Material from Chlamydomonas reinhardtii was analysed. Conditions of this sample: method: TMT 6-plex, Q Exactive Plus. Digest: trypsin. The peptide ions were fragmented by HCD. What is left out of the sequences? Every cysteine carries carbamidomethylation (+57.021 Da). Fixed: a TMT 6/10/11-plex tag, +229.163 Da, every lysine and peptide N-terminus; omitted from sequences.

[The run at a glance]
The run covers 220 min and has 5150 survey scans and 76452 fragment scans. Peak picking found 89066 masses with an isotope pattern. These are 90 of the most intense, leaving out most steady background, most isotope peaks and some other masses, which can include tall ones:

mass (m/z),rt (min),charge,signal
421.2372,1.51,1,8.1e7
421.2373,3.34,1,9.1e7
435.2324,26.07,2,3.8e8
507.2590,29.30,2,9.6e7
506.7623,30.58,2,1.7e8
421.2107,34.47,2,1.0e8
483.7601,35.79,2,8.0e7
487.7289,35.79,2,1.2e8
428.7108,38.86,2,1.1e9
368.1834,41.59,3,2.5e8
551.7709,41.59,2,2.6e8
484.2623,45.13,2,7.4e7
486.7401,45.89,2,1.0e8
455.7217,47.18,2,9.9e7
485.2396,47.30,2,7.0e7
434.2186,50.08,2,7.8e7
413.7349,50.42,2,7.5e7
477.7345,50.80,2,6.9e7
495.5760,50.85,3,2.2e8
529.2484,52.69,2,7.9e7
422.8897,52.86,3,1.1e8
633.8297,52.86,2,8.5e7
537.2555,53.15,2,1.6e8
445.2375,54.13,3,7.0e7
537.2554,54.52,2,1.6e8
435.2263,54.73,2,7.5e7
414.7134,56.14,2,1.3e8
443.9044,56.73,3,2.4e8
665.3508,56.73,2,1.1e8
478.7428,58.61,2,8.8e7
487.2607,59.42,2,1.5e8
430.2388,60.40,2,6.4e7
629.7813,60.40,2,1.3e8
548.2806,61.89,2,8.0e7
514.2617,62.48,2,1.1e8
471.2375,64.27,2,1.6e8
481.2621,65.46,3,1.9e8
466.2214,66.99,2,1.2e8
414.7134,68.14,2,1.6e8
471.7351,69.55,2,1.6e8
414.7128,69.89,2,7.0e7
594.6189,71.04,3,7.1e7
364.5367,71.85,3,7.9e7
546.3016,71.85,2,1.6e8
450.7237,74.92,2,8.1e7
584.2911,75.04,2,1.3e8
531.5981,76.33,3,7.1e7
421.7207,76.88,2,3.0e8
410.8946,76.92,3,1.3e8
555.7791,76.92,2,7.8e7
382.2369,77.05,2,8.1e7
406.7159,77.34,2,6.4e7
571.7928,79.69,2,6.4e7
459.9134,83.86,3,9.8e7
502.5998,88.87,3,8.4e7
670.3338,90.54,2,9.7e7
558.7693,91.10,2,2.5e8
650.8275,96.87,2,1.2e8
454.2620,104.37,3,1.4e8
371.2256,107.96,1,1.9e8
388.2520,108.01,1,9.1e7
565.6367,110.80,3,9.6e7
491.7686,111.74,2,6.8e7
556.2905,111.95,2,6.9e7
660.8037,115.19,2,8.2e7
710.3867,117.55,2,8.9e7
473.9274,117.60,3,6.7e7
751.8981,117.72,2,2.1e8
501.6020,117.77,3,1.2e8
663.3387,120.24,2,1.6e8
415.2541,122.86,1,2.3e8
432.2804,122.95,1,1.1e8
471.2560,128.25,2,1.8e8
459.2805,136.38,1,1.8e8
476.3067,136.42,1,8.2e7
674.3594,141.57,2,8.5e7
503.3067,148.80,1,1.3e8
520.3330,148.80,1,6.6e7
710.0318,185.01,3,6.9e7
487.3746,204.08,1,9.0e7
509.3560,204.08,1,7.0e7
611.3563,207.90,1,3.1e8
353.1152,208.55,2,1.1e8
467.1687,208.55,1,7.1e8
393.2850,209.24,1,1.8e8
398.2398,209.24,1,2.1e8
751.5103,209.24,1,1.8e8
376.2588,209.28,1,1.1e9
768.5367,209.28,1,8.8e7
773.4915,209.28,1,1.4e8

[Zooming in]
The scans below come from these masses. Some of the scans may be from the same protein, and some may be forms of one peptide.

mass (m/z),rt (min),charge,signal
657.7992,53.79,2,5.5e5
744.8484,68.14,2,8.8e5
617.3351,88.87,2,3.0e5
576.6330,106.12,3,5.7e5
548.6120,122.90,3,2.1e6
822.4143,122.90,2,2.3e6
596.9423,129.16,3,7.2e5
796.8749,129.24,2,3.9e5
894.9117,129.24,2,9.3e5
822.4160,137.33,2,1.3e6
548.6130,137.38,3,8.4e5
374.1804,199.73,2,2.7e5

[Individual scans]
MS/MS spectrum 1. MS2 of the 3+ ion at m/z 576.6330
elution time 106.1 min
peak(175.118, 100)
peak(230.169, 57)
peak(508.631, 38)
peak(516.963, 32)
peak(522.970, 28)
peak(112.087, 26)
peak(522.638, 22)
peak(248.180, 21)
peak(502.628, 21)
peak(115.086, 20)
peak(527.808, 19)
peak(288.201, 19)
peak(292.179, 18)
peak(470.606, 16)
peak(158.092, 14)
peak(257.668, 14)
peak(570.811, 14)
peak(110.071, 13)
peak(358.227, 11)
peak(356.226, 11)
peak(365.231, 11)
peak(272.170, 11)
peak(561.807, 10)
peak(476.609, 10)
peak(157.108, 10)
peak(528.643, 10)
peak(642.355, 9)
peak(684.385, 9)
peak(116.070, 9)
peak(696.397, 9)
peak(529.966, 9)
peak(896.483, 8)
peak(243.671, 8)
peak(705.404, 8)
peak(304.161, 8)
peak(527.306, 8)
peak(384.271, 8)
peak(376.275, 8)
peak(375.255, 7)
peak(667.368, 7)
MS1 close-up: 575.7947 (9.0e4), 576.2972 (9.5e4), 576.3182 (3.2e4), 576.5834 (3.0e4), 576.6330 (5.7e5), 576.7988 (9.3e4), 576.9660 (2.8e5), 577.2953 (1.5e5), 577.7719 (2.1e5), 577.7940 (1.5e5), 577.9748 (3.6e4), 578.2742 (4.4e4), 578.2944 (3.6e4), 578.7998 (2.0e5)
Proposed sequence: QRS(ph)M(ox)VVEELRR (confidence 0.90)
Source protein: Kinesin motor domain-containing protein (CHLRE_10g424300v5, A0A2K3D9E0)
Explained peaks:
peak(175.118, 100) y_1
peak(230.169, 57) tag ion
peak(508.631, 38) n/a
peak(516.963, 32) n/a
peak(522.970, 28) n/a
peak(112.087, 26) imm R-NH3
peak(522.638, 22) n/a
peak(248.180, 21) n/a
peak(502.628, 21) n/a
peak(115.086, 20) n/a
peak(527.808, 19) n/a
peak(288.201, 19) n/a
peak(292.179, 18) b_3-H3PO4 2+
peak(470.606, 16) n/a
peak(158.092, 14) y_1-NH3
peak(257.668, 14) b_2 2+
peak(570.811, 14) n/a
peak(110.071, 13) n/a
peak(358.227, 11) b_1
peak(356.226, 11) n/a
peak(365.231, 11) n/a
peak(272.170, 11) n/a
peak(561.807, 10) n/a
peak(476.609, 10) n/a
peak(157.108, 10) y_1-H2O
peak(528.643, 10) n/a
peak(642.355, 9) n/a
peak(684.385, 9) y_5-H2O
peak(116.070, 9) n/a
peak(696.397, 9) n/a
peak(529.966, 9) n/a
peak(896.483, 8) n/a
peak(243.671, 8) n/a
peak(705.404, 8) n/a
peak(304.161, 8) n/a
peak(527.306, 8) n/a
peak(384.271, 8) n/a
peak(376.275, 8) n/a
peak(375.255, 7) n/a
peak(667.368, 7) n/a

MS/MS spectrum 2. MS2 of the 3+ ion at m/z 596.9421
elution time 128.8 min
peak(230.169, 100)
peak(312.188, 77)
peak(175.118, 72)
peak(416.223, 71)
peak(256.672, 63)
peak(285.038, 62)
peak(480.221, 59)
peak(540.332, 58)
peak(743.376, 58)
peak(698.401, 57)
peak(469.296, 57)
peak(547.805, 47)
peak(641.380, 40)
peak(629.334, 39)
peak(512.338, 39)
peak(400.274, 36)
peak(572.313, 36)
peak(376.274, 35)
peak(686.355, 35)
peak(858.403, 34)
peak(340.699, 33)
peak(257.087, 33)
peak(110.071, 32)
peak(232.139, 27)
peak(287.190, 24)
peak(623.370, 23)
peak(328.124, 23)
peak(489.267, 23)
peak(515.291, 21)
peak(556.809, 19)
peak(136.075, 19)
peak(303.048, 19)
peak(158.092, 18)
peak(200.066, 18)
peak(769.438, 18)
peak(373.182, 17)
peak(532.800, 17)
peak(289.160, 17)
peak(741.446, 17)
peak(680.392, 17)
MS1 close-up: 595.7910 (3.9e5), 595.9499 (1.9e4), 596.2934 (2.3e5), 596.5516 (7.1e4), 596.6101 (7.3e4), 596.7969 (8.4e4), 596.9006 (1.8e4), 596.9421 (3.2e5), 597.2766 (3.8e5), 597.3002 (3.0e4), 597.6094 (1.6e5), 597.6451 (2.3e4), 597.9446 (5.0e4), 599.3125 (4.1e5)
Proposed sequence: GLS(ph)ATGADGGGGVTM(ox)GR (confidence 0.95)
Source protein: Kinesin motor domain-containing protein (CHLRE_10g424300v5, A0A2K3D9E0)
Explained peaks:
peak(230.169, 100) tag ion
peak(312.188, 77) n/a
peak(175.118, 72) y_1
peak(416.223, 71) y_4-CH4SO
peak(256.672, 63) n/a
peak(285.038, 62) n/a
peak(480.221, 59) y_4
peak(540.332, 58) b_4-H3PO4
peak(743.376, 58) y_9-CH4SO
peak(698.401, 57) b_6-H3PO4
peak(469.296, 57) b_3-H3PO4
peak(547.805, 47) n/a
peak(641.380, 40) b_5-H3PO4
peak(629.334, 39) y_7-CH4SO
peak(512.338, 39) n/a
peak(400.274, 36) b_2
peak(572.313, 36) y_6-CH4SO
peak(376.274, 35) n/a
peak(686.355, 35) y_8-CH4SO
peak(858.403, 34) y_10-CH4SO
peak(340.699, 33) n/a
peak(257.087, 33) n/a
peak(110.071, 32) n/a
peak(232.139, 27) y_2
peak(287.190, 24) b_1
peak(623.370, 23) n/a
peak(328.124, 23) n/a
peak(489.267, 23) n/a
peak(515.291, 21) y_5-CH4SO
peak(556.809, 19) n/a
peak(136.075, 19) n/a
peak(303.048, 19) n/a
peak(158.092, 18) y_1-NH3
peak(200.066, 18) n/a
peak(769.438, 18) b_7-H3PO4
peak(373.182, 17) n/a
peak(532.800, 17) n/a
peak(289.160, 17) n/a
peak(741.446, 17) n/a
peak(680.392, 17) n/a

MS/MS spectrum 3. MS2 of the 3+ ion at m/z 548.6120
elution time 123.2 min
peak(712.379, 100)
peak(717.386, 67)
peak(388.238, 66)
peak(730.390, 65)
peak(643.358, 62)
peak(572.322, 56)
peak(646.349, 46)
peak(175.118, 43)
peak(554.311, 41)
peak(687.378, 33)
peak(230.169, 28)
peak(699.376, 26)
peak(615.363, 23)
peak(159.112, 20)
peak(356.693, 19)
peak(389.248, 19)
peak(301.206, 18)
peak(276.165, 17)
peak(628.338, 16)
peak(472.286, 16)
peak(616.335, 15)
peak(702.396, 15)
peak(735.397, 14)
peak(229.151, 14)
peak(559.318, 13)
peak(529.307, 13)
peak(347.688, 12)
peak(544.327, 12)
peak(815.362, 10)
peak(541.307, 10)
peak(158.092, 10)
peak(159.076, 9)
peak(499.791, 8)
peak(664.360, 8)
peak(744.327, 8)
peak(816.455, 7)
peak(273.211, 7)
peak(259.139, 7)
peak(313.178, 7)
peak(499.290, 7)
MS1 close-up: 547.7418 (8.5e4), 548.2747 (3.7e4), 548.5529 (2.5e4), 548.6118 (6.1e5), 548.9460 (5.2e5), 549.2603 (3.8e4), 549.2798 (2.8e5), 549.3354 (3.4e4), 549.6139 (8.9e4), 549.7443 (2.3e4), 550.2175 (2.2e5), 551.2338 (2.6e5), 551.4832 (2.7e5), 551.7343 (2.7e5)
Proposed sequence: ASPSASVASST(ph)LTR (confidence 0.80); else ASPSASVASS(ph)TLTR (confidence 0.15)
These differ only in where the modification sits.
Source protein: Flagellar-associated protein 172 (FAP172, A0A0A1GYE8)
Explained peaks (first sequence):
peak(712.379, 100) b_6-H2O
peak(717.386, 67) y_7-H3PO4
peak(388.238, 66) b_2
peak(730.390, 65) b_6
peak(643.358, 62) b_5
peak(572.322, 56) b_4
peak(646.349, 46) y_6-H3PO4
peak(175.118, 43) y_1
peak(554.311, 41) b_4-H2O
peak(687.378, 33) n/a
peak(230.169, 28) tag ion
peak(699.376, 26) n/a
peak(615.363, 23) a_5
peak(159.112, 20) n/a
peak(356.693, 19) n/a
peak(389.248, 19) y_3
peak(301.206, 18) b_1
peak(276.165, 17) y_2
peak(628.338, 16) n/a
peak(472.286, 16) y_4-H3PO4
peak(616.335, 15) n/a
peak(702.396, 15) a_6
peak(735.397, 14) n/a
peak(229.151, 14) n/a
peak(559.318, 13) y_5-H3PO4
peak(529.307, 13) n/a
peak(347.688, 12) n/a
peak(544.327, 12) a_4
peak(815.362, 10) y_7
peak(541.307, 10) n/a
peak(158.092, 10) y_1-NH3
peak(159.076, 9) internal SA
peak(499.791, 8) n/a
peak(664.360, 8) n/a
peak(744.327, 8) y_6
peak(816.455, 7) y_8-H3PO4
peak(273.211, 7) a_1
peak(259.139, 7) y_2-NH3
peak(313.178, 7) n/a
peak(499.290, 7) n/a

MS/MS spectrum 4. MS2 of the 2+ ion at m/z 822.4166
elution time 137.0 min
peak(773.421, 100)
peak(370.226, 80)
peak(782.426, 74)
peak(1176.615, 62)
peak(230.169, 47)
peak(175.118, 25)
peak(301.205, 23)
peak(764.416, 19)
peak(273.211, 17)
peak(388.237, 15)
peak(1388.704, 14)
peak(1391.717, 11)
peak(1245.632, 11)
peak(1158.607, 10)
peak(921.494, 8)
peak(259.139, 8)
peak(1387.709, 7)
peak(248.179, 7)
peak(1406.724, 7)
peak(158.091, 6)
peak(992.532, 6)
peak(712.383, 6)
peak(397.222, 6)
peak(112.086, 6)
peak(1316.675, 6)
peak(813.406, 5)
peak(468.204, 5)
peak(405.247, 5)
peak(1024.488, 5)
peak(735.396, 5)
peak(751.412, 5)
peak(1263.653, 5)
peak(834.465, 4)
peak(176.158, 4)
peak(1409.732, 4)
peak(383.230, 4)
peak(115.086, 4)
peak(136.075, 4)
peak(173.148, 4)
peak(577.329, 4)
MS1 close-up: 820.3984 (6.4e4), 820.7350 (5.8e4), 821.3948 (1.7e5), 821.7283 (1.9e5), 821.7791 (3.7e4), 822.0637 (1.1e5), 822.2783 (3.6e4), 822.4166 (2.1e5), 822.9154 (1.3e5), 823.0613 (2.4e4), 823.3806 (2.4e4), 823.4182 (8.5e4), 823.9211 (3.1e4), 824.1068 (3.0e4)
Proposed sequence: AS(ph)PSASVASSTLTR (confidence 0.99)
Source protein: Flagellar-associated protein 172 (FAP172, A0A0A1GYE8)
Explained peaks:
peak(773.421, 100) parent-H3PO4 2+
peak(370.226, 80) b_2-H3PO4
peak(782.426, 74) n/a
peak(1176.615, 62) y_12
peak(230.169, 47) tag ion
peak(175.118, 25) y_1
peak(301.205, 23) b_1
peak(764.416, 19) n/a
peak(273.211, 17) a_1
peak(388.237, 15) n/a
peak(1388.704, 14) n/a
peak(1391.717, 11) n/a
peak(1245.632, 11) y_13-H3PO4
peak(1158.607, 10) y_12-H2O
peak(921.494, 8) y_9
peak(259.139, 8) y_2-NH3
peak(1387.709, 7) n/a
peak(248.179, 7) n/a
peak(1406.724, 7) n/a
peak(158.091, 6) y_1-NH3
peak(992.532, 6) y_10
peak(712.383, 6) b_6-H3PO4
peak(397.222, 6) n/a
peak(112.086, 6) imm R-NH3
peak(1316.675, 6) n/a
peak(813.406, 5) parent-H2O 2+
peak(468.204, 5) b_2
peak(405.247, 5) n/a
peak(1024.488, 5) n/a
peak(735.396, 5) y_7
peak(751.412, 5) n/a
peak(1263.653, 5) n/a
peak(834.465, 4) y_8
peak(176.158, 4) n/a
peak(1409.732, 4) n/a
peak(383.230, 4) n/a
peak(115.086, 4) n/a
peak(136.075, 4) n/a
peak(173.148, 4) n/a
peak(577.329, 4) y_5

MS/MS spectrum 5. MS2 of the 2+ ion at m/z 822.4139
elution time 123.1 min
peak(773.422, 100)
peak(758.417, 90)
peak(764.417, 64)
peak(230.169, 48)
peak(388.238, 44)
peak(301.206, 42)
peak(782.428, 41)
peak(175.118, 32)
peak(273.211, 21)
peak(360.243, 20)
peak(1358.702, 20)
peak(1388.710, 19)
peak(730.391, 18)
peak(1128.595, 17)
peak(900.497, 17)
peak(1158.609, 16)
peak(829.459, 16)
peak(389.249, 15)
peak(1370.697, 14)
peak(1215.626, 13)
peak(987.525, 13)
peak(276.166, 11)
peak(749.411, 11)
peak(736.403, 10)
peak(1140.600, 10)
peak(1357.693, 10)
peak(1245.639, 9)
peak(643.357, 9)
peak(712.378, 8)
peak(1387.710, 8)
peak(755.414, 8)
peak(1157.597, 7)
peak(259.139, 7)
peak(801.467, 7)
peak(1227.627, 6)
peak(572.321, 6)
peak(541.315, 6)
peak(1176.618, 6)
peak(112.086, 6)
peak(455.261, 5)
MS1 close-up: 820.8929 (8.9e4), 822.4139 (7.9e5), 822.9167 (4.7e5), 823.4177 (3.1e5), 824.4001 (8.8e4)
Proposed sequence: ASPSASVASST(ph)LTR (confidence 0.70); else ASPSASVASS(ph)TLTR (confidence 0.25)
These differ only in where the modification sits.
Source protein: Flagellar-associated protein 172 (FAP172, A0A0A1GYE8)
Explained peaks (first sequence):
peak(773.422, 100) parent-H3PO4 2+
peak(758.417, 90) n/a
peak(764.417, 64) n/a
peak(230.169, 48) tag ion
peak(388.238, 44) b_2
peak(301.206, 42) b_1
peak(782.428, 41) n/a
peak(175.118, 32) y_1
peak(273.211, 21) a_1
peak(360.243, 20) a_2
peak(1358.702, 20) n/a
peak(1388.710, 19) n/a
peak(730.391, 18) b_6
peak(1128.595, 17) n/a
peak(900.497, 17) b_8
peak(1158.609, 16) y_12-H3PO4
peak(829.459, 16) b_7
peak(389.249, 15) y_3
peak(1370.697, 14) n/a
peak(1215.626, 13) n/a
peak(987.525, 13) b_9
peak(276.166, 11) y_2
peak(749.411, 11) n/a
peak(736.403, 10) n/a
peak(1140.600, 10) n/a
peak(1357.693, 10) n/a
peak(1245.639, 9) y_13-H3PO4
peak(643.357, 9) b_5
peak(712.378, 8) b_6-H2O
peak(1387.710, 8) n/a
peak(755.414, 8) n/a
peak(1157.597, 7) b_11-H3PO4
peak(259.139, 7) y_2-NH3
peak(801.467, 7) a_7
peak(1227.627, 6) n/a
peak(572.321, 6) b_4
peak(541.315, 6) n/a
peak(1176.618, 6) n/a
peak(112.086, 6) imm R-NH3
peak(455.261, 5) n/a

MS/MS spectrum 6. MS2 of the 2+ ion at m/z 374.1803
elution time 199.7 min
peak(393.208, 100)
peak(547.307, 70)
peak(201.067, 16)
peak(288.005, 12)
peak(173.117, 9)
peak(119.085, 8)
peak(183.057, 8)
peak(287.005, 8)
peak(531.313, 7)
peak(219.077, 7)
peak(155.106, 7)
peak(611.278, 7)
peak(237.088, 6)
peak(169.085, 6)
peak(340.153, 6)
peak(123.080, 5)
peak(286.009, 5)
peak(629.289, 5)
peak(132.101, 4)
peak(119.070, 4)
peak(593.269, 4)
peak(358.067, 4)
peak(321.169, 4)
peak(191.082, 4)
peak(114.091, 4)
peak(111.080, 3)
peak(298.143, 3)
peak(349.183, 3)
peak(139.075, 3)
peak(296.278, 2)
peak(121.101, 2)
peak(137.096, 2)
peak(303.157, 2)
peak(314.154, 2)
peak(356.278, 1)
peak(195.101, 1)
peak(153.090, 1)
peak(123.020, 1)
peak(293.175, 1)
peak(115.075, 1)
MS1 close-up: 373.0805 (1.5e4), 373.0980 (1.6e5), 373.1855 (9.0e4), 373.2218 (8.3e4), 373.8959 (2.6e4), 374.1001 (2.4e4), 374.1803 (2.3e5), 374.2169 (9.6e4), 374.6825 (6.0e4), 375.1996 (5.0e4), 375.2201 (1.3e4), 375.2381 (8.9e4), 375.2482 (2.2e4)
Proposed sequence: none found

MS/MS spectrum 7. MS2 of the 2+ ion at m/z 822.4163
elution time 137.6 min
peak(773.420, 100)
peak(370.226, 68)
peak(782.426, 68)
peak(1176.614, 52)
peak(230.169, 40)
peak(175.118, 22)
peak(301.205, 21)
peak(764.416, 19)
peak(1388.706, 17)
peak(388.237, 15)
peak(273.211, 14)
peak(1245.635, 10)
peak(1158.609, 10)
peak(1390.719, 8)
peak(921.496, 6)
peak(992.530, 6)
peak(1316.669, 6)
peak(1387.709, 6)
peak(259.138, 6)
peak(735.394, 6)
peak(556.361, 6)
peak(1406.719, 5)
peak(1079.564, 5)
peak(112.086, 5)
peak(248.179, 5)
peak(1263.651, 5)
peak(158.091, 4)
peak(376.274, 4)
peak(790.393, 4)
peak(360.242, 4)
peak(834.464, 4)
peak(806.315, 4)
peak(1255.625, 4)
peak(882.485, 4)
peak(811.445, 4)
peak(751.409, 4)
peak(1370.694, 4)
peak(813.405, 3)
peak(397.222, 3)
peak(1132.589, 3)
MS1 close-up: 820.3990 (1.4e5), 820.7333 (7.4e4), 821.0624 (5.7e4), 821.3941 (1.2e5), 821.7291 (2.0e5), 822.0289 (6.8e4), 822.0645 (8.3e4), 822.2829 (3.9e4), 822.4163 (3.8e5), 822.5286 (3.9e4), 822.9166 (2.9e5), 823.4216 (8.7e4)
Same precursor as scan 4. The peaks in common include scan 4's b_1, y_1, y_7, y_8, y_9, y_10 and y_12.
Proposed sequence: AS(ph)PSASVASSTLTR (confidence 0.99)
Source protein: Flagellar-associated protein 172 (FAP172, A0A0A1GYE8)
Explained peaks:
peak(773.420, 100) parent-H3PO4 2+
peak(370.226, 68) b_2-H3PO4
peak(782.426, 68) n/a
peak(1176.614, 52) y_12
peak(230.169, 40) tag ion
peak(175.118, 22) y_1
peak(301.205, 21) b_1
peak(764.416, 19) n/a
peak(1388.706, 17) n/a
peak(388.237, 15) n/a
peak(273.211, 14) a_1
peak(1245.635, 10) y_13-H3PO4
peak(1158.609, 10) y_12-H2O
peak(1390.719, 8) n/a
peak(921.496, 6) y_9
peak(992.530, 6) y_10
peak(1316.669, 6) n/a
peak(1387.709, 6) n/a
peak(259.138, 6) y_2-NH3
peak(735.394, 6) y_7
peak(556.361, 6) n/a
peak(1406.719, 5) n/a
peak(1079.564, 5) y_11
peak(112.086, 5) imm R-NH3
peak(248.179, 5) n/a
peak(1263.651, 5) n/a
peak(158.091, 4) y_1-NH3
peak(376.274, 4) n/a
peak(790.393, 4) n/a
peak(360.242, 4) n/a
peak(834.464, 4) y_8
peak(806.315, 4) n/a
peak(1255.625, 4) n/a
peak(882.485, 4) b_8-H3PO4
peak(811.445, 4) b_7-H3PO4
peak(751.409, 4) n/a
peak(1370.694, 4) n/a
peak(813.405, 3) parent-H2O 2+
peak(397.222, 3) n/a
peak(1132.589, 3) n/a

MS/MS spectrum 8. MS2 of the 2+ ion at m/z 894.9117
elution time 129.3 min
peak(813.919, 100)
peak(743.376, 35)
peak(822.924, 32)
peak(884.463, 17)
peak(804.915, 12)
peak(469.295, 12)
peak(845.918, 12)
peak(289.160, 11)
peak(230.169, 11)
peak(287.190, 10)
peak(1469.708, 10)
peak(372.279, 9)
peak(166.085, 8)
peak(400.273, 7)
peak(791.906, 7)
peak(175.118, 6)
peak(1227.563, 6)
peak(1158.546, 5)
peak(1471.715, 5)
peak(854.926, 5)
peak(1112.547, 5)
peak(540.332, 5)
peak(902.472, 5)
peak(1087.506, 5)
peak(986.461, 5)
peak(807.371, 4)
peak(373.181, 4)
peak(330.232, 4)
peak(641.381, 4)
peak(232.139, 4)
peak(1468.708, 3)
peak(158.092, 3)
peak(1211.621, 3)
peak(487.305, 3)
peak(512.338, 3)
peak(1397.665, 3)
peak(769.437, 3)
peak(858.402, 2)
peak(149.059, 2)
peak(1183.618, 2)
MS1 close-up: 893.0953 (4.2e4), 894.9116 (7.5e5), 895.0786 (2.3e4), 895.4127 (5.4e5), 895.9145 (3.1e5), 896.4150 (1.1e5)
The same neutral mass as scan 2, at another charge and at about the same time. Recurring here: that scan's b_1, b_2, y_1 and y_2.
Proposed sequence: GLS(ph)ATGADGGGGVTM(ox)GR (confidence 0.70); else GLSAT(ph)GADGGGGVTM(ox)GR (confidence 0.30)
These differ only in where the modification sits.
Source protein: Kinesin motor domain-containing protein (CHLRE_10g424300v5, A0A2K3D9E0)
Explained peaks (first sequence):
peak(813.919, 100) n/a
peak(743.376, 35) y_9-CH4SO
peak(822.924, 32) n/a
peak(884.463, 17) b_8-H3PO4
peak(804.915, 12) n/a
peak(469.295, 12) b_3-H3PO4
peak(845.918, 12) parent-H3PO4 2+
peak(289.160, 11) n/a
peak(230.169, 11) tag ion
peak(287.190, 10) b_1
peak(1469.708, 10) n/a
peak(372.279, 9) a_2
peak(166.085, 8) n/a
peak(400.273, 7) b_2
peak(791.906, 7) n/a
peak(175.118, 6) y_1
peak(1227.563, 6) n/a
peak(1158.546, 5) y_14-CH4SO
peak(1471.715, 5) n/a
peak(854.926, 5) n/a
peak(1112.547, 5) b_12-H3PO4
peak(540.332, 5) b_4-H3PO4
peak(902.472, 5) n/a
peak(1087.506, 5) y_13-CH4SO
peak(986.461, 5) y_12-CH4SO
peak(807.371, 4) y_9
peak(373.181, 4) n/a
peak(330.232, 4) n/a
peak(641.381, 4) b_5-H3PO4
peak(232.139, 4) y_2
peak(1468.708, 3) n/a
peak(158.092, 3) y_1-NH3
peak(1211.621, 3) b_13-H3PO4
peak(487.305, 3) n/a
peak(512.338, 3) n/a
peak(1397.665, 3) n/a
peak(769.437, 3) b_7-H3PO4
peak(858.402, 2) y_10-CH4SO
peak(149.059, 2) n/a
peak(1183.618, 2) n/a

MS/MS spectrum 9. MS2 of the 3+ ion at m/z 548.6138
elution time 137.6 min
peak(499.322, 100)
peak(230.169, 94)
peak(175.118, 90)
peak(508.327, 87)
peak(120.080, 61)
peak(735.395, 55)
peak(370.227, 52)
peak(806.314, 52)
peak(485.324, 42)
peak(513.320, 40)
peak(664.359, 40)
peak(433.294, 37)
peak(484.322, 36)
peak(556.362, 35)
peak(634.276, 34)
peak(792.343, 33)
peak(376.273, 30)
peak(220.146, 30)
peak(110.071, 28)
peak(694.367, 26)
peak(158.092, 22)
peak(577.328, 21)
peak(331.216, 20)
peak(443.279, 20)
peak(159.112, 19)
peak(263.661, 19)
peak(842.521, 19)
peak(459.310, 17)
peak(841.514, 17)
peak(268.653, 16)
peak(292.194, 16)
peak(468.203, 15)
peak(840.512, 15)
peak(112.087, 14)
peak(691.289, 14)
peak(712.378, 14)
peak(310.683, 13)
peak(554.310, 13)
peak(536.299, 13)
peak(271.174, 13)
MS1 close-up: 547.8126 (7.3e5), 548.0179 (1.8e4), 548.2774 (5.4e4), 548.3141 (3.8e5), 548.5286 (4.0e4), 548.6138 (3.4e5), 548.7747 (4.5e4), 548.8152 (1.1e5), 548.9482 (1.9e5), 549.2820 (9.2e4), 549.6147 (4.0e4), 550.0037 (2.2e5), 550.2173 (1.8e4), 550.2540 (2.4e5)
Same neutral mass as scan 4, in a different charge state. The peaks in common include scan 4's b_2, y_1, y_5 and y_7.
Proposed sequence: AS(ph)PSASVASSTLTR (confidence 0.99)
Source protein: Flagellar-associated protein 172 (FAP172, A0A0A1GYE8)
Explained peaks:
peak(499.322, 100) n/a
peak(230.169, 94) tag ion
peak(175.118, 90) y_1
peak(508.327, 87) n/a
peak(120.080, 61) n/a
peak(735.395, 55) y_7
peak(370.227, 52) b_2-H3PO4
peak(806.314, 52) n/a
peak(485.324, 42) n/a
peak(513.320, 40) n/a
peak(664.359, 40) y_6
peak(433.294, 37) n/a
peak(484.322, 36) n/a
peak(556.362, 35) n/a
peak(634.276, 34) b_4-H2O
peak(792.343, 33) b_6-H2O
peak(376.273, 30) n/a
peak(220.146, 30) n/a
peak(110.071, 28) n/a
peak(694.367, 26) n/a
peak(158.092, 22) y_1-NH3
peak(577.328, 21) y_5
peak(331.216, 20) n/a
peak(443.279, 20) n/a
peak(159.112, 19) n/a
peak(263.661, 19) n/a
peak(842.521, 19) n/a
peak(459.310, 17) n/a
peak(841.514, 17) n/a
peak(268.653, 16) n/a
peak(292.194, 16) n/a
peak(468.203, 15) b_2
peak(840.512, 15) n/a
peak(112.087, 14) imm R-NH3
peak(691.289, 14) n/a
peak(712.378, 14) b_6-H3PO4
peak(310.683, 13) n/a
peak(554.310, 13) b_4-H3PO4
peak(536.299, 13) n/a
peak(271.174, 13) n/a

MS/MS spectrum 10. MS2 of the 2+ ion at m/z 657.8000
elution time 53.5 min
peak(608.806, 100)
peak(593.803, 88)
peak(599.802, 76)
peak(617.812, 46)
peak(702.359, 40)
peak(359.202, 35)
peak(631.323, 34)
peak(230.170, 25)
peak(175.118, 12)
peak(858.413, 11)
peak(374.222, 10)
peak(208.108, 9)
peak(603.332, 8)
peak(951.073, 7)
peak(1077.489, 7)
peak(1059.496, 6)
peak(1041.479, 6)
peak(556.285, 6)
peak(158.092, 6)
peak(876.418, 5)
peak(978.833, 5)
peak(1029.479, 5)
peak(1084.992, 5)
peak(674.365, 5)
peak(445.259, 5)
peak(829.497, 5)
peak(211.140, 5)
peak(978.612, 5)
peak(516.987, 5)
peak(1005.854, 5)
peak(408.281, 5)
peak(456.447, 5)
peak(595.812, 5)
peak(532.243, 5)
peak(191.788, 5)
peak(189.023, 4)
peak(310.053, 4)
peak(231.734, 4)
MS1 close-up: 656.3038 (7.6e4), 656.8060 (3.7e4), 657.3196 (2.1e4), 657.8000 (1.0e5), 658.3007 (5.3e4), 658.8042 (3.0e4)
Proposed sequence: GSAGEASS(ph)PSR (confidence 0.60)
Source protein: Kinesin motor domain-containing protein (CHLRE_10g424300v5, A0A2K3D9E0), if the peptide is right
Explained peaks:
peak(608.806, 100) parent-H3PO4 2+
peak(593.803, 88) n/a
peak(599.802, 76) n/a
peak(617.812, 46) n/a
peak(702.359, 40) b_6
peak(359.202, 35) y_3
peak(631.323, 34) b_5
peak(230.170, 25) tag ion
peak(175.118, 12) y_1
peak(858.413, 11) b_8-H3PO4
peak(374.222, 10) b_2
peak(208.108, 9) n/a
peak(603.332, 8) a_5
peak(951.073, 7) n/a
peak(1077.489, 7) n/a
peak(1059.496, 6) n/a
peak(1041.479, 6) n/a
peak(556.285, 6) n/a
peak(158.092, 6) y_1-NH3
peak(876.418, 5) n/a
peak(978.833, 5) n/a
peak(1029.479, 5) n/a
peak(1084.992, 5) n/a
peak(674.365, 5) a_6
peak(445.259, 5) b_3
peak(829.497, 5) n/a
peak(211.140, 5) n/a
peak(978.612, 5) n/a
peak(516.987, 5) n/a
peak(1005.854, 5) n/a
peak(408.281, 5) n/a
peak(456.447, 5) n/a
peak(595.812, 5) n/a
peak(532.243, 5) n/a
peak(191.788, 5) n/a
peak(189.023, 4) n/a
peak(310.053, 4) n/a
peak(231.734, 4) n/a

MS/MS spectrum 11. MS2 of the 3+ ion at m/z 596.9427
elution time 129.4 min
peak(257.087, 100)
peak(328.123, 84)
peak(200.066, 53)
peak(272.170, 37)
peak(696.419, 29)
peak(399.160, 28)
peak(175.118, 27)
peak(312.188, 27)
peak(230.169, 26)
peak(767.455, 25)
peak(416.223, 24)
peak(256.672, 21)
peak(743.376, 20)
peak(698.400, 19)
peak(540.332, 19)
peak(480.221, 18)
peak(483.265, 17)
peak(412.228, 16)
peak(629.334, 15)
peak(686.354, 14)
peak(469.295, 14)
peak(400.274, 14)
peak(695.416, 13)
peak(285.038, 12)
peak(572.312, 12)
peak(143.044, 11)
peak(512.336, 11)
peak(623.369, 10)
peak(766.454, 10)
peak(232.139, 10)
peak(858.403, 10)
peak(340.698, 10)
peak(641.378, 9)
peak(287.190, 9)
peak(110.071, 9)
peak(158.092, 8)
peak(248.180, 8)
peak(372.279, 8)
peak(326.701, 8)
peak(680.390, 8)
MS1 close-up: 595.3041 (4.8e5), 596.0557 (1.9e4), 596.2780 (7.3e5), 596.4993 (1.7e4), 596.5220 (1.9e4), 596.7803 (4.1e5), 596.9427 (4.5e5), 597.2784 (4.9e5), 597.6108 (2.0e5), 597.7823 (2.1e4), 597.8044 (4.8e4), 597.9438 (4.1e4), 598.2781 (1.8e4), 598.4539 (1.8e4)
Same precursor as scan 2. Recurring here: scan 2's b_1, b_2, y_1, y_2 and y_4.
Proposed sequence: GLS(ph)ATGADGGGGVTM(ox)GR (confidence 0.95); else GLSAT(ph)GADGGGGVTM(ox)GR (confidence 0.05)
These differ only in where the modification sits.
Source protein: Kinesin motor domain-containing protein (CHLRE_10g424300v5, A0A2K3D9E0)
Explained peaks (first sequence):
peak(257.087, 100) n/a
peak(328.123, 84) n/a
peak(200.066, 53) n/a
peak(272.170, 37) n/a
peak(696.419, 29) n/a
peak(399.160, 28) n/a
peak(175.118, 27) y_1
peak(312.188, 27) n/a
peak(230.169, 26) tag ion
peak(767.455, 25) n/a
peak(416.223, 24) y_4-CH4SO
peak(256.672, 21) n/a
peak(743.376, 20) y_9-CH4SO
peak(698.400, 19) b_6-H3PO4
peak(540.332, 19) b_4-H3PO4
peak(480.221, 18) y_4
peak(483.265, 17) n/a
peak(412.228, 16) n/a
peak(629.334, 15) y_7-CH4SO
peak(686.354, 14) y_8-CH4SO
peak(469.295, 14) b_3-H3PO4
peak(400.274, 14) b_2
peak(695.416, 13) n/a
peak(285.038, 12) n/a
peak(572.312, 12) y_6-CH4SO
peak(143.044, 11) n/a
peak(512.336, 11) n/a
peak(623.369, 10) n/a
peak(766.454, 10) n/a
peak(232.139, 10) y_2
peak(858.403, 10) y_10-CH4SO
peak(340.698, 10) n/a
peak(641.378, 9) b_5-H3PO4
peak(287.190, 9) b_1
peak(110.071, 9) n/a
peak(158.092, 8) y_1-NH3
peak(248.180, 8) n/a
peak(372.279, 8) a_2
peak(326.701, 8) n/a
peak(680.390, 8) n/a

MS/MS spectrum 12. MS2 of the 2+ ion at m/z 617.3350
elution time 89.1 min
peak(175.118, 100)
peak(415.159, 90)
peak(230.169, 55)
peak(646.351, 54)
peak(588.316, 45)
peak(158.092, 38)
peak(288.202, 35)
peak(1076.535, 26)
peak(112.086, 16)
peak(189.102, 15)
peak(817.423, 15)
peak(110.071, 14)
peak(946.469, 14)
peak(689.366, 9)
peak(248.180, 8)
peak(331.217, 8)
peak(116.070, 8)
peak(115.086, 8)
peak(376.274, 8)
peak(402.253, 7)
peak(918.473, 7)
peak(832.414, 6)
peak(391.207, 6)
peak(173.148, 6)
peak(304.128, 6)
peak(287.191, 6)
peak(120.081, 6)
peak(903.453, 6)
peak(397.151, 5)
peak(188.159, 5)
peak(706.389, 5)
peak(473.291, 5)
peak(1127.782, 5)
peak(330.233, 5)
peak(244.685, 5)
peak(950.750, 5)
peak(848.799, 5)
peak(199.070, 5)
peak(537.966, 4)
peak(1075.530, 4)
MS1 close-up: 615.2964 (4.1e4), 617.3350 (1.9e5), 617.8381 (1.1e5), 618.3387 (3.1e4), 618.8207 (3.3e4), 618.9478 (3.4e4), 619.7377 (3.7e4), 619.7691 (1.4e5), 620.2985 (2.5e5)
Proposed sequence: TAADTQELR (confidence 0.99)
Source protein: Flagellar-associated protein 172 (FAP172, A0A0A1GYE8)
Explained peaks:
peak(175.118, 100) y_1
peak(415.159, 90) n/a
peak(230.169, 55) tag ion
peak(646.351, 54) y_5
peak(588.316, 45) b_4
peak(158.092, 38) y_1-NH3
peak(288.202, 35) y_2
peak(1076.535, 26) n/a
peak(112.086, 16) imm R-NH3
peak(189.102, 15) n/a
peak(817.423, 15) b_6
peak(110.071, 14) n/a
peak(946.469, 14) b_7
peak(689.366, 9) b_5
peak(248.180, 8) n/a
peak(331.217, 8) b_1
peak(116.070, 8) n/a
peak(115.086, 8) n/a
peak(376.274, 8) n/a
peak(402.253, 7) b_2
peak(918.473, 7) a_7
peak(832.414, 6) y_7
peak(391.207, 6) n/a
peak(173.148, 6) n/a
peak(304.128, 6) n/a
peak(287.191, 6) n/a
peak(120.081, 6) n/a
peak(903.453, 6) y_8
peak(397.151, 5) n/a
peak(188.159, 5) n/a
peak(706.389, 5) n/a
peak(473.291, 5) b_3
peak(1127.782, 5) n/a
peak(330.233, 5) n/a
peak(244.685, 5) n/a
peak(950.750, 5) n/a
peak(848.799, 5) n/a
peak(199.070, 5) n/a
peak(537.966, 4) n/a
peak(1075.530, 4) n/a

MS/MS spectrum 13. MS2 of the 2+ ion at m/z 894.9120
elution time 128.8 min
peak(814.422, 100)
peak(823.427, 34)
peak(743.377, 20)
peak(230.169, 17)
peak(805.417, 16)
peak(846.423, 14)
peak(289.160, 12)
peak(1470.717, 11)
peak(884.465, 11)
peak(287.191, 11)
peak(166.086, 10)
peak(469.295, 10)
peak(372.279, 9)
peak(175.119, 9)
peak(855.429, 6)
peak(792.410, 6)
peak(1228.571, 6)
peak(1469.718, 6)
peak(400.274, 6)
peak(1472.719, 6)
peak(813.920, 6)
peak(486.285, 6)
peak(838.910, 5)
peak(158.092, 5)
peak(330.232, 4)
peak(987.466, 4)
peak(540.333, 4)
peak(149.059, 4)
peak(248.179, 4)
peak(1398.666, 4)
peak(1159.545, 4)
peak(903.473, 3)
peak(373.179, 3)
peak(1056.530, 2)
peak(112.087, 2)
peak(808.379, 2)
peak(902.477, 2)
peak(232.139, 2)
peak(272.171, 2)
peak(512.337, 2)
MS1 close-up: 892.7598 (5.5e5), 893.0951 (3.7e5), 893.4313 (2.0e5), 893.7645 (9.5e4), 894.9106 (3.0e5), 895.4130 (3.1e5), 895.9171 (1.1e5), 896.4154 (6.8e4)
Same neutral mass as scan 11, at another charge. Recurring here: that scan's b_1, b_2, y_1 and y_2.
Proposed sequence: GLS(ph)ATGADGGGGVTM(ox)GR (confidence 0.85)
Source protein: Kinesin motor domain-containing protein (CHLRE_10g424300v5, A0A2K3D9E0)
Explained peaks:
peak(814.422, 100) n/a
peak(823.427, 34) n/a
peak(743.377, 20) y_9-CH4SO
peak(230.169, 17) tag ion
peak(805.417, 16) n/a
peak(846.423, 14) n/a
peak(289.160, 12) n/a
peak(1470.717, 11) n/a
peak(884.465, 11) b_8-H3PO4
peak(287.191, 11) b_1
peak(166.086, 10) n/a
peak(469.295, 10) b_3-H3PO4
peak(372.279, 9) a_2
peak(175.119, 9) y_1
peak(855.429, 6) n/a
peak(792.410, 6) n/a
peak(1228.571, 6) n/a
peak(1469.718, 6) n/a
peak(400.274, 6) b_2
peak(1472.719, 6) n/a
peak(813.920, 6) n/a
peak(486.285, 6) n/a
peak(838.910, 5) n/a
peak(158.092, 5) y_1-NH3
peak(330.232, 4) n/a
peak(987.466, 4) n/a
peak(540.333, 4) b_4-H3PO4
peak(149.059, 4) n/a
peak(248.179, 4) n/a
peak(1398.666, 4) n/a
peak(1159.545, 4) n/a
peak(903.473, 3) n/a
peak(373.179, 3) n/a
peak(1056.530, 2) n/a
peak(112.087, 2) imm R-NH3
peak(808.379, 2) n/a
peak(902.477, 2) n/a
peak(232.139, 2) y_2
peak(272.171, 2) n/a
peak(512.337, 2) n/a

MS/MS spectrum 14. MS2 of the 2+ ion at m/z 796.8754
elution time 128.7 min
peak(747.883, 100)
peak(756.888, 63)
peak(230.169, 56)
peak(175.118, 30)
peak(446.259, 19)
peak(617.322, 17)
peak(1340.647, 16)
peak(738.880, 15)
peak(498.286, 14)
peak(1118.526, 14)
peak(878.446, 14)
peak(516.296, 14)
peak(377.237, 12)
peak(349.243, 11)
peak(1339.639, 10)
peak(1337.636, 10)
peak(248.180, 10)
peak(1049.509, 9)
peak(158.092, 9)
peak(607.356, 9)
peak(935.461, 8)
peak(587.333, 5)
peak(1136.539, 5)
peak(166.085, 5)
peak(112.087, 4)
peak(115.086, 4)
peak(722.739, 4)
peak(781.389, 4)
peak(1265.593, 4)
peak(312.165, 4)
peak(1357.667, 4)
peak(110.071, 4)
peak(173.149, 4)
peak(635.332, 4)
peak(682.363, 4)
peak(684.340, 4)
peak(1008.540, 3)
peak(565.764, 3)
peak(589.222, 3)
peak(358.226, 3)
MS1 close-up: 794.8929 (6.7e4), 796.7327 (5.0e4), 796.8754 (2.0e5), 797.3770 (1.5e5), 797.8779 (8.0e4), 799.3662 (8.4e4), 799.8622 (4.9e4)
Proposed sequence: FS(ph)GGGPPPGSGGPGR (confidence 0.99)
Source protein: Kinesin motor domain-containing protein (CHLRE_10g424300v5, A0A2K3D9E0)
Explained peaks:
peak(747.883, 100) parent-H3PO4 2+
peak(756.888, 63) n/a
peak(230.169, 56) tag ion
peak(175.118, 30) y_1
peak(446.259, 19) b_2-H3PO4
peak(617.322, 17) b_5-H3PO4
peak(1340.647, 16) n/a
peak(738.880, 15) n/a
peak(498.286, 14) n/a
peak(1118.526, 14) y_14-H3PO4
peak(878.446, 14) y_10
peak(516.296, 14) n/a
peak(377.237, 12) b_1
peak(349.243, 11) a_1
peak(1339.639, 10) n/a
peak(1337.636, 10) n/a
peak(248.180, 10) n/a
peak(1049.509, 9) y_13
peak(158.092, 9) y_1-NH3
peak(607.356, 9) n/a
peak(935.461, 8) y_11
peak(587.333, 5) n/a
peak(1136.539, 5) n/a
peak(166.085, 5) n/a
peak(112.087, 4) imm R-NH3
peak(115.086, 4) n/a
peak(722.739, 4) n/a
peak(781.389, 4) y_9
peak(1265.593, 4) n/a
peak(312.165, 4) y_3-NH3
peak(1357.667, 4) n/a
peak(110.071, 4) n/a
peak(173.149, 4) n/a
peak(635.332, 4) n/a
peak(682.363, 4) n/a
peak(684.340, 4) y_8
peak(1008.540, 3) n/a
peak(565.764, 3) n/a
peak(589.222, 3) n/a
peak(358.226, 3) n/a

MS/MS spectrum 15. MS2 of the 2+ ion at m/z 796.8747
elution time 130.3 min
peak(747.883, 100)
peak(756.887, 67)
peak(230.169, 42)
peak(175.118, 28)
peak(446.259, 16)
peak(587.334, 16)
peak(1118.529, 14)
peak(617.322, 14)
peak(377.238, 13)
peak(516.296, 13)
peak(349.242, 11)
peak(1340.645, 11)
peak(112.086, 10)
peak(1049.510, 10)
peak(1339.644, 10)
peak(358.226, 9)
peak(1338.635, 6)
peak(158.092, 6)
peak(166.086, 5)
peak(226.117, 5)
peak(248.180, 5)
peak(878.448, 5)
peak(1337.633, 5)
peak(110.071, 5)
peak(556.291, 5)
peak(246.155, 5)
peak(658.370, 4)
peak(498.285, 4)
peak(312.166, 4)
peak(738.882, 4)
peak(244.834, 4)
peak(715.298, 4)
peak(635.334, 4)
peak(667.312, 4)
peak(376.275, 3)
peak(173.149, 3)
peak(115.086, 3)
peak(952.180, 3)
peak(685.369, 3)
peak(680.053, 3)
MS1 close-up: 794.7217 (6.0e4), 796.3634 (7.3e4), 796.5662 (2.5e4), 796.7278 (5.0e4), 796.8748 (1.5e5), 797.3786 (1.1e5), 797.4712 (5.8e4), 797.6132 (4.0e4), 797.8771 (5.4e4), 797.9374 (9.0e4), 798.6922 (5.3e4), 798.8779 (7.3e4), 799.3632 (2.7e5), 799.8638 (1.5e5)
The same precursor as scan 14, but 2 min later. Shared peaks include scan 14's b_1, y_1, y_10 and y_13.
Proposed sequence: FS(ph)GGGPPPGSGGPGR (confidence 0.90)
Source protein: Kinesin motor domain-containing protein (CHLRE_10g424300v5, A0A2K3D9E0)
Explained peaks:
peak(747.883, 100) parent-H3PO4 2+
peak(756.887, 67) n/a
peak(230.169, 42) tag ion
peak(175.118, 28) y_1
peak(446.259, 16) b_2-H3PO4
peak(587.334, 16) n/a
peak(1118.529, 14) y_14-H3PO4
peak(617.322, 14) b_5-H3PO4
peak(377.238, 13) b_1
peak(516.296, 13) n/a
peak(349.242, 11) a_1
peak(1340.645, 11) n/a
peak(112.086, 10) imm R-NH3
peak(1049.510, 10) y_13
peak(1339.644, 10) n/a
peak(358.226, 9) n/a
peak(1338.635, 6) n/a
peak(158.092, 6) y_1-NH3
peak(166.086, 5) n/a
peak(226.117, 5) n/a
peak(248.180, 5) n/a
peak(878.448, 5) y_10
peak(1337.633, 5) n/a
peak(110.071, 5) n/a
peak(556.291, 5) n/a
peak(246.155, 5) n/a
peak(658.370, 4) n/a
peak(498.285, 4) n/a
peak(312.166, 4) y_3-NH3
peak(738.882, 4) n/a
peak(244.834, 4) n/a
peak(715.298, 4) b_5
peak(635.334, 4) n/a
peak(667.312, 4) y_8-NH3
peak(376.275, 3) n/a
peak(173.149, 3) n/a
peak(115.086, 3) n/a
peak(952.180, 3) n/a
peak(685.369, 3) n/a
peak(680.053, 3) n/a

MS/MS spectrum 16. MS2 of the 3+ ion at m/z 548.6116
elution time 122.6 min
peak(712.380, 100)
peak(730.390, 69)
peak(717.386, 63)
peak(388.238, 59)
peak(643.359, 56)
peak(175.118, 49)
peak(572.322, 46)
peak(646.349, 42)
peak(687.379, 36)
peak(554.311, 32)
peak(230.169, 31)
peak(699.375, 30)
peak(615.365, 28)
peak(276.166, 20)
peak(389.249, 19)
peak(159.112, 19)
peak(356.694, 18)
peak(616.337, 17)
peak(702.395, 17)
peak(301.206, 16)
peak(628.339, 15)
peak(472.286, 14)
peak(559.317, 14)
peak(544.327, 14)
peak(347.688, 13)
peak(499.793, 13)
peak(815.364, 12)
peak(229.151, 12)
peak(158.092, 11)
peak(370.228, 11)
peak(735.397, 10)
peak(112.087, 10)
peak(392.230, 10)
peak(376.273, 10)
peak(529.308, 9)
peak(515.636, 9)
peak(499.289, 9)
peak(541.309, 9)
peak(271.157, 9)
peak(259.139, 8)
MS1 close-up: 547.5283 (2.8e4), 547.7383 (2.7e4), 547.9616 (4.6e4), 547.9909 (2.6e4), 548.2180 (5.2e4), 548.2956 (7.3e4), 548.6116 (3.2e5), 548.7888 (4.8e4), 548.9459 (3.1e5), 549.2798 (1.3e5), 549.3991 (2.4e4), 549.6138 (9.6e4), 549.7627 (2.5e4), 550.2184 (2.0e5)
Proposed sequence: ASPSASVASST(ph)LTR (confidence 0.85); else ASPSASVASS(ph)TLTR (confidence 0.15)
These differ only in where the modification sits.
Source protein: Flagellar-associated protein 172 (FAP172, A0A0A1GYE8)
Explained peaks (first sequence):
peak(712.380, 100) b_6-H2O
peak(730.390, 69) b_6
peak(717.386, 63) y_7-H3PO4
peak(388.238, 59) b_2
peak(643.359, 56) b_5
peak(175.118, 49) y_1
peak(572.322, 46) b_4
peak(646.349, 42) y_6-H3PO4
peak(687.379, 36) n/a
peak(554.311, 32) b_4-H2O
peak(230.169, 31) tag ion
peak(699.375, 30) n/a
peak(615.365, 28) a_5
peak(276.166, 20) y_2
peak(389.249, 19) y_3
peak(159.112, 19) n/a
peak(356.694, 18) n/a
peak(616.337, 17) n/a
peak(702.395, 17) a_6
peak(301.206, 16) b_1
peak(628.339, 15) n/a
peak(472.286, 14) y_4-H3PO4
peak(559.317, 14) y_5-H3PO4
peak(544.327, 14) a_4
peak(347.688, 13) n/a
peak(499.793, 13) n/a
peak(815.364, 12) y_7
peak(229.151, 12) n/a
peak(158.092, 11) y_1-NH3
peak(370.228, 11) b_2-H2O
peak(735.397, 10) n/a
peak(112.087, 10) imm R-NH3
peak(392.230, 10) n/a
peak(376.273, 10) n/a
peak(529.308, 9) n/a
peak(515.636, 9) n/a
peak(499.289, 9) n/a
peak(541.309, 9) n/a
peak(271.157, 9) n/a
peak(259.139, 8) y_2-NH3

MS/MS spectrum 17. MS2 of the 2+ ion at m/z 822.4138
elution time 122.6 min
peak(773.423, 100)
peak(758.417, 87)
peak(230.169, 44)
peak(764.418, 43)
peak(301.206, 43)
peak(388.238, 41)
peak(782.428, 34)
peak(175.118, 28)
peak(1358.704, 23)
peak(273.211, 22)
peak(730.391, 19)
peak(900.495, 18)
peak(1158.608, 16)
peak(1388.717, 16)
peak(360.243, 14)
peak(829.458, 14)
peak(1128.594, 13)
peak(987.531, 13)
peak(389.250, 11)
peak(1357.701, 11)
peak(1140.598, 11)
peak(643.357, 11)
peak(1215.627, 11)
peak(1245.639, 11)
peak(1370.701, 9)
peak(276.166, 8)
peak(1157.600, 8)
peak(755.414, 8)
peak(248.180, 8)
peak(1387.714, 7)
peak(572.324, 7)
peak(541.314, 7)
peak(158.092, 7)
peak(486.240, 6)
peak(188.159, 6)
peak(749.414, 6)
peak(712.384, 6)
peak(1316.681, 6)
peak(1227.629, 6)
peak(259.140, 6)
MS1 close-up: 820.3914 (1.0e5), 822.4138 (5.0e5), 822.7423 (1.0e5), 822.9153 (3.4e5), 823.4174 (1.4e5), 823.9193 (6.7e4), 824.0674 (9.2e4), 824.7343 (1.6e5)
Same neutral mass as scan 16, in a different charge state and at about the same time. Recurring here: that scan's b_1, b_2, b_4, b_5, b_6, y_1, y_2 and y_3.
Proposed sequence: ASPSASVASST(ph)LTR (confidence 0.60); else ASPSASVASS(ph)TLTR (confidence 0.35); else ASPSASVAS(ph)STLTR (confidence 0.05)
These differ only in where the modification sits.
Source protein: Flagellar-associated protein 172 (FAP172, A0A0A1GYE8)
Explained peaks (first sequence):
peak(773.423, 100) parent-H3PO4 2+
peak(758.417, 87) n/a
peak(230.169, 44) tag ion
peak(764.418, 43) n/a
peak(301.206, 43) b_1
peak(388.238, 41) b_2
peak(782.428, 34) n/a
peak(175.118, 28) y_1
peak(1358.704, 23) n/a
peak(273.211, 22) a_1
peak(730.391, 19) b_6
peak(900.495, 18) b_8
peak(1158.608, 16) y_12-H3PO4
peak(1388.717, 16) n/a
peak(360.243, 14) a_2
peak(829.458, 14) b_7
peak(1128.594, 13) n/a
peak(987.531, 13) b_9
peak(389.250, 11) y_3
peak(1357.701, 11) n/a
peak(1140.598, 11) n/a
peak(643.357, 11) b_5
peak(1215.627, 11) n/a
peak(1245.639, 11) y_13-H3PO4
peak(1370.701, 9) n/a
peak(276.166, 8) y_2
peak(1157.600, 8) b_11-H3PO4
peak(755.414, 8) n/a
peak(248.180, 8) n/a
peak(1387.714, 7) n/a
peak(572.324, 7) b_4
peak(541.314, 7) n/a
peak(158.092, 7) y_1-NH3
peak(486.240, 6) n/a
peak(188.159, 6) n/a
peak(749.414, 6) n/a
peak(712.384, 6) b_6-H2O
peak(1316.681, 6) n/a
peak(1227.629, 6) n/a
peak(259.140, 6) y_2-NH3

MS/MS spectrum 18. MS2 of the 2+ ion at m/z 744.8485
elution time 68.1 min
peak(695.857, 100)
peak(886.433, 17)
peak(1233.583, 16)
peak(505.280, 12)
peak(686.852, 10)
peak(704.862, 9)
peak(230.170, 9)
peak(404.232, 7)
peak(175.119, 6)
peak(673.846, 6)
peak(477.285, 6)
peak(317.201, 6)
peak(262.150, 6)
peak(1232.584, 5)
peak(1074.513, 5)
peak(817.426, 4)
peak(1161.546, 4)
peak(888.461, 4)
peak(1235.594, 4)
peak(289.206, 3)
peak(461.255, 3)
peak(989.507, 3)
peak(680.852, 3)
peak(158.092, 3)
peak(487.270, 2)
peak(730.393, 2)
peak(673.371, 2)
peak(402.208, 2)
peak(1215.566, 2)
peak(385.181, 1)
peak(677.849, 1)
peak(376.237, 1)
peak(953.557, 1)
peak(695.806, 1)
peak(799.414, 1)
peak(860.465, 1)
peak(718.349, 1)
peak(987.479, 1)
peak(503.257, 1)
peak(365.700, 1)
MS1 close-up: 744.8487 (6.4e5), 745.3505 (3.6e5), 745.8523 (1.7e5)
Proposed sequence: SSTPAGSATAS(ph)SR (confidence 0.90); else SSTPAGSATASS(ph)R (confidence 0.05)
These differ only in where the modification sits.
Source protein: Flagellar-associated protein 172 (FAP172, A0A0A1GYE8)
Explained peaks (first sequence):
peak(695.857, 100) parent-H3PO4 2+
peak(886.433, 17) y_10-H3PO4
peak(1233.583, 16) n/a
peak(505.280, 12) b_3
peak(686.852, 10) n/a
peak(704.862, 9) n/a
peak(230.170, 9) tag ion
peak(404.232, 7) b_2
peak(175.119, 6) y_1
peak(673.846, 6) n/a
peak(477.285, 6) a_3
peak(317.201, 6) b_1
peak(262.150, 6) y_2
peak(1232.584, 5) n/a
peak(1074.513, 5) y_12-H3PO4
peak(817.426, 4) b_7
peak(1161.546, 4) n/a
peak(888.461, 4) b_8
peak(1235.594, 4) n/a
peak(289.206, 3) a_1
peak(461.255, 3) n/a
peak(989.507, 3) b_9
peak(680.852, 3) n/a
peak(158.092, 3) y_1-NH3
peak(487.270, 2) b_3-H2O
peak(730.393, 2) b_6
peak(673.371, 2) b_5
peak(402.208, 2) y_4-H3PO4
peak(1215.566, 2) n/a
peak(385.181, 1) n/a
peak(677.849, 1) n/a
peak(376.237, 1) a_2
peak(953.557, 1) n/a
peak(695.806, 1) n/a
peak(799.414, 1) b_7-H2O
peak(860.465, 1) a_8
peak(718.349, 1) y_8-H3PO4
peak(987.479, 1) y_11-H3PO4
peak(503.257, 1) y_5-H3PO4
peak(365.700, 1) n/a

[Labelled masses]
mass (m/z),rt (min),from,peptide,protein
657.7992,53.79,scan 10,GSAGEASS(ph)PSR (uncertain),"Kinesin motor domain-containing protein (A0A2K3D9E0), if the peptide is right"
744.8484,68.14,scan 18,SSTPAGSATAS(ph)SR (site uncertain),FAP172
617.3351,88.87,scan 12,TAADTQELR,FAP172
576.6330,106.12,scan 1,QRS(ph)M(ox)VVEELRR,Kinesin motor domain-containing protein (A0A2K3D9E0)
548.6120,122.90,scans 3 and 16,ASPSASVASST(ph)LTR (site uncertain),FAP172
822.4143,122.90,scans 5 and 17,ASPSASVASST(ph)LTR (site uncertain),FAP172
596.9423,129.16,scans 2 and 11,GLS(ph)ATGADGGGGVTM(ox)GR,Kinesin motor domain-containing protein (A0A2K3D9E0)
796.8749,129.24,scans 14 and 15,FS(ph)GGGPPPGSGGPGR,Kinesin motor domain-containing protein (A0A2K3D9E0)
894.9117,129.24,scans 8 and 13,GLS(ph)ATGADGGGGVTM(ox)GR,Kinesin motor domain-containing protein (A0A2K3D9E0)
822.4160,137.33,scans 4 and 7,AS(ph)PSASVASSTLTR,FAP172
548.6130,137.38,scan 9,AS(ph)PSASVASSTLTR,FAP172
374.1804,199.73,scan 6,unknown,-

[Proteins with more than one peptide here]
- Scans 1, 2, 8, 11, 13, 14 and 15: 3 peptides of Kinesin motor domain-containing protein (CHLRE_10g424300v5, A0A2K3D9E0). These scans cover residues 158-174, 584-598 and 1091-1101 of its 1127 residues. Scan 10 may belong here too.
- Scans 3, 4, 5, 7, 9, 12, 16, 17 and 18: 3 peptides of Flagellar-associated protein 172 (FAP172, A0A0A1GYE8). These scans cover residues 393-401 and 729-755 of its 904 residues.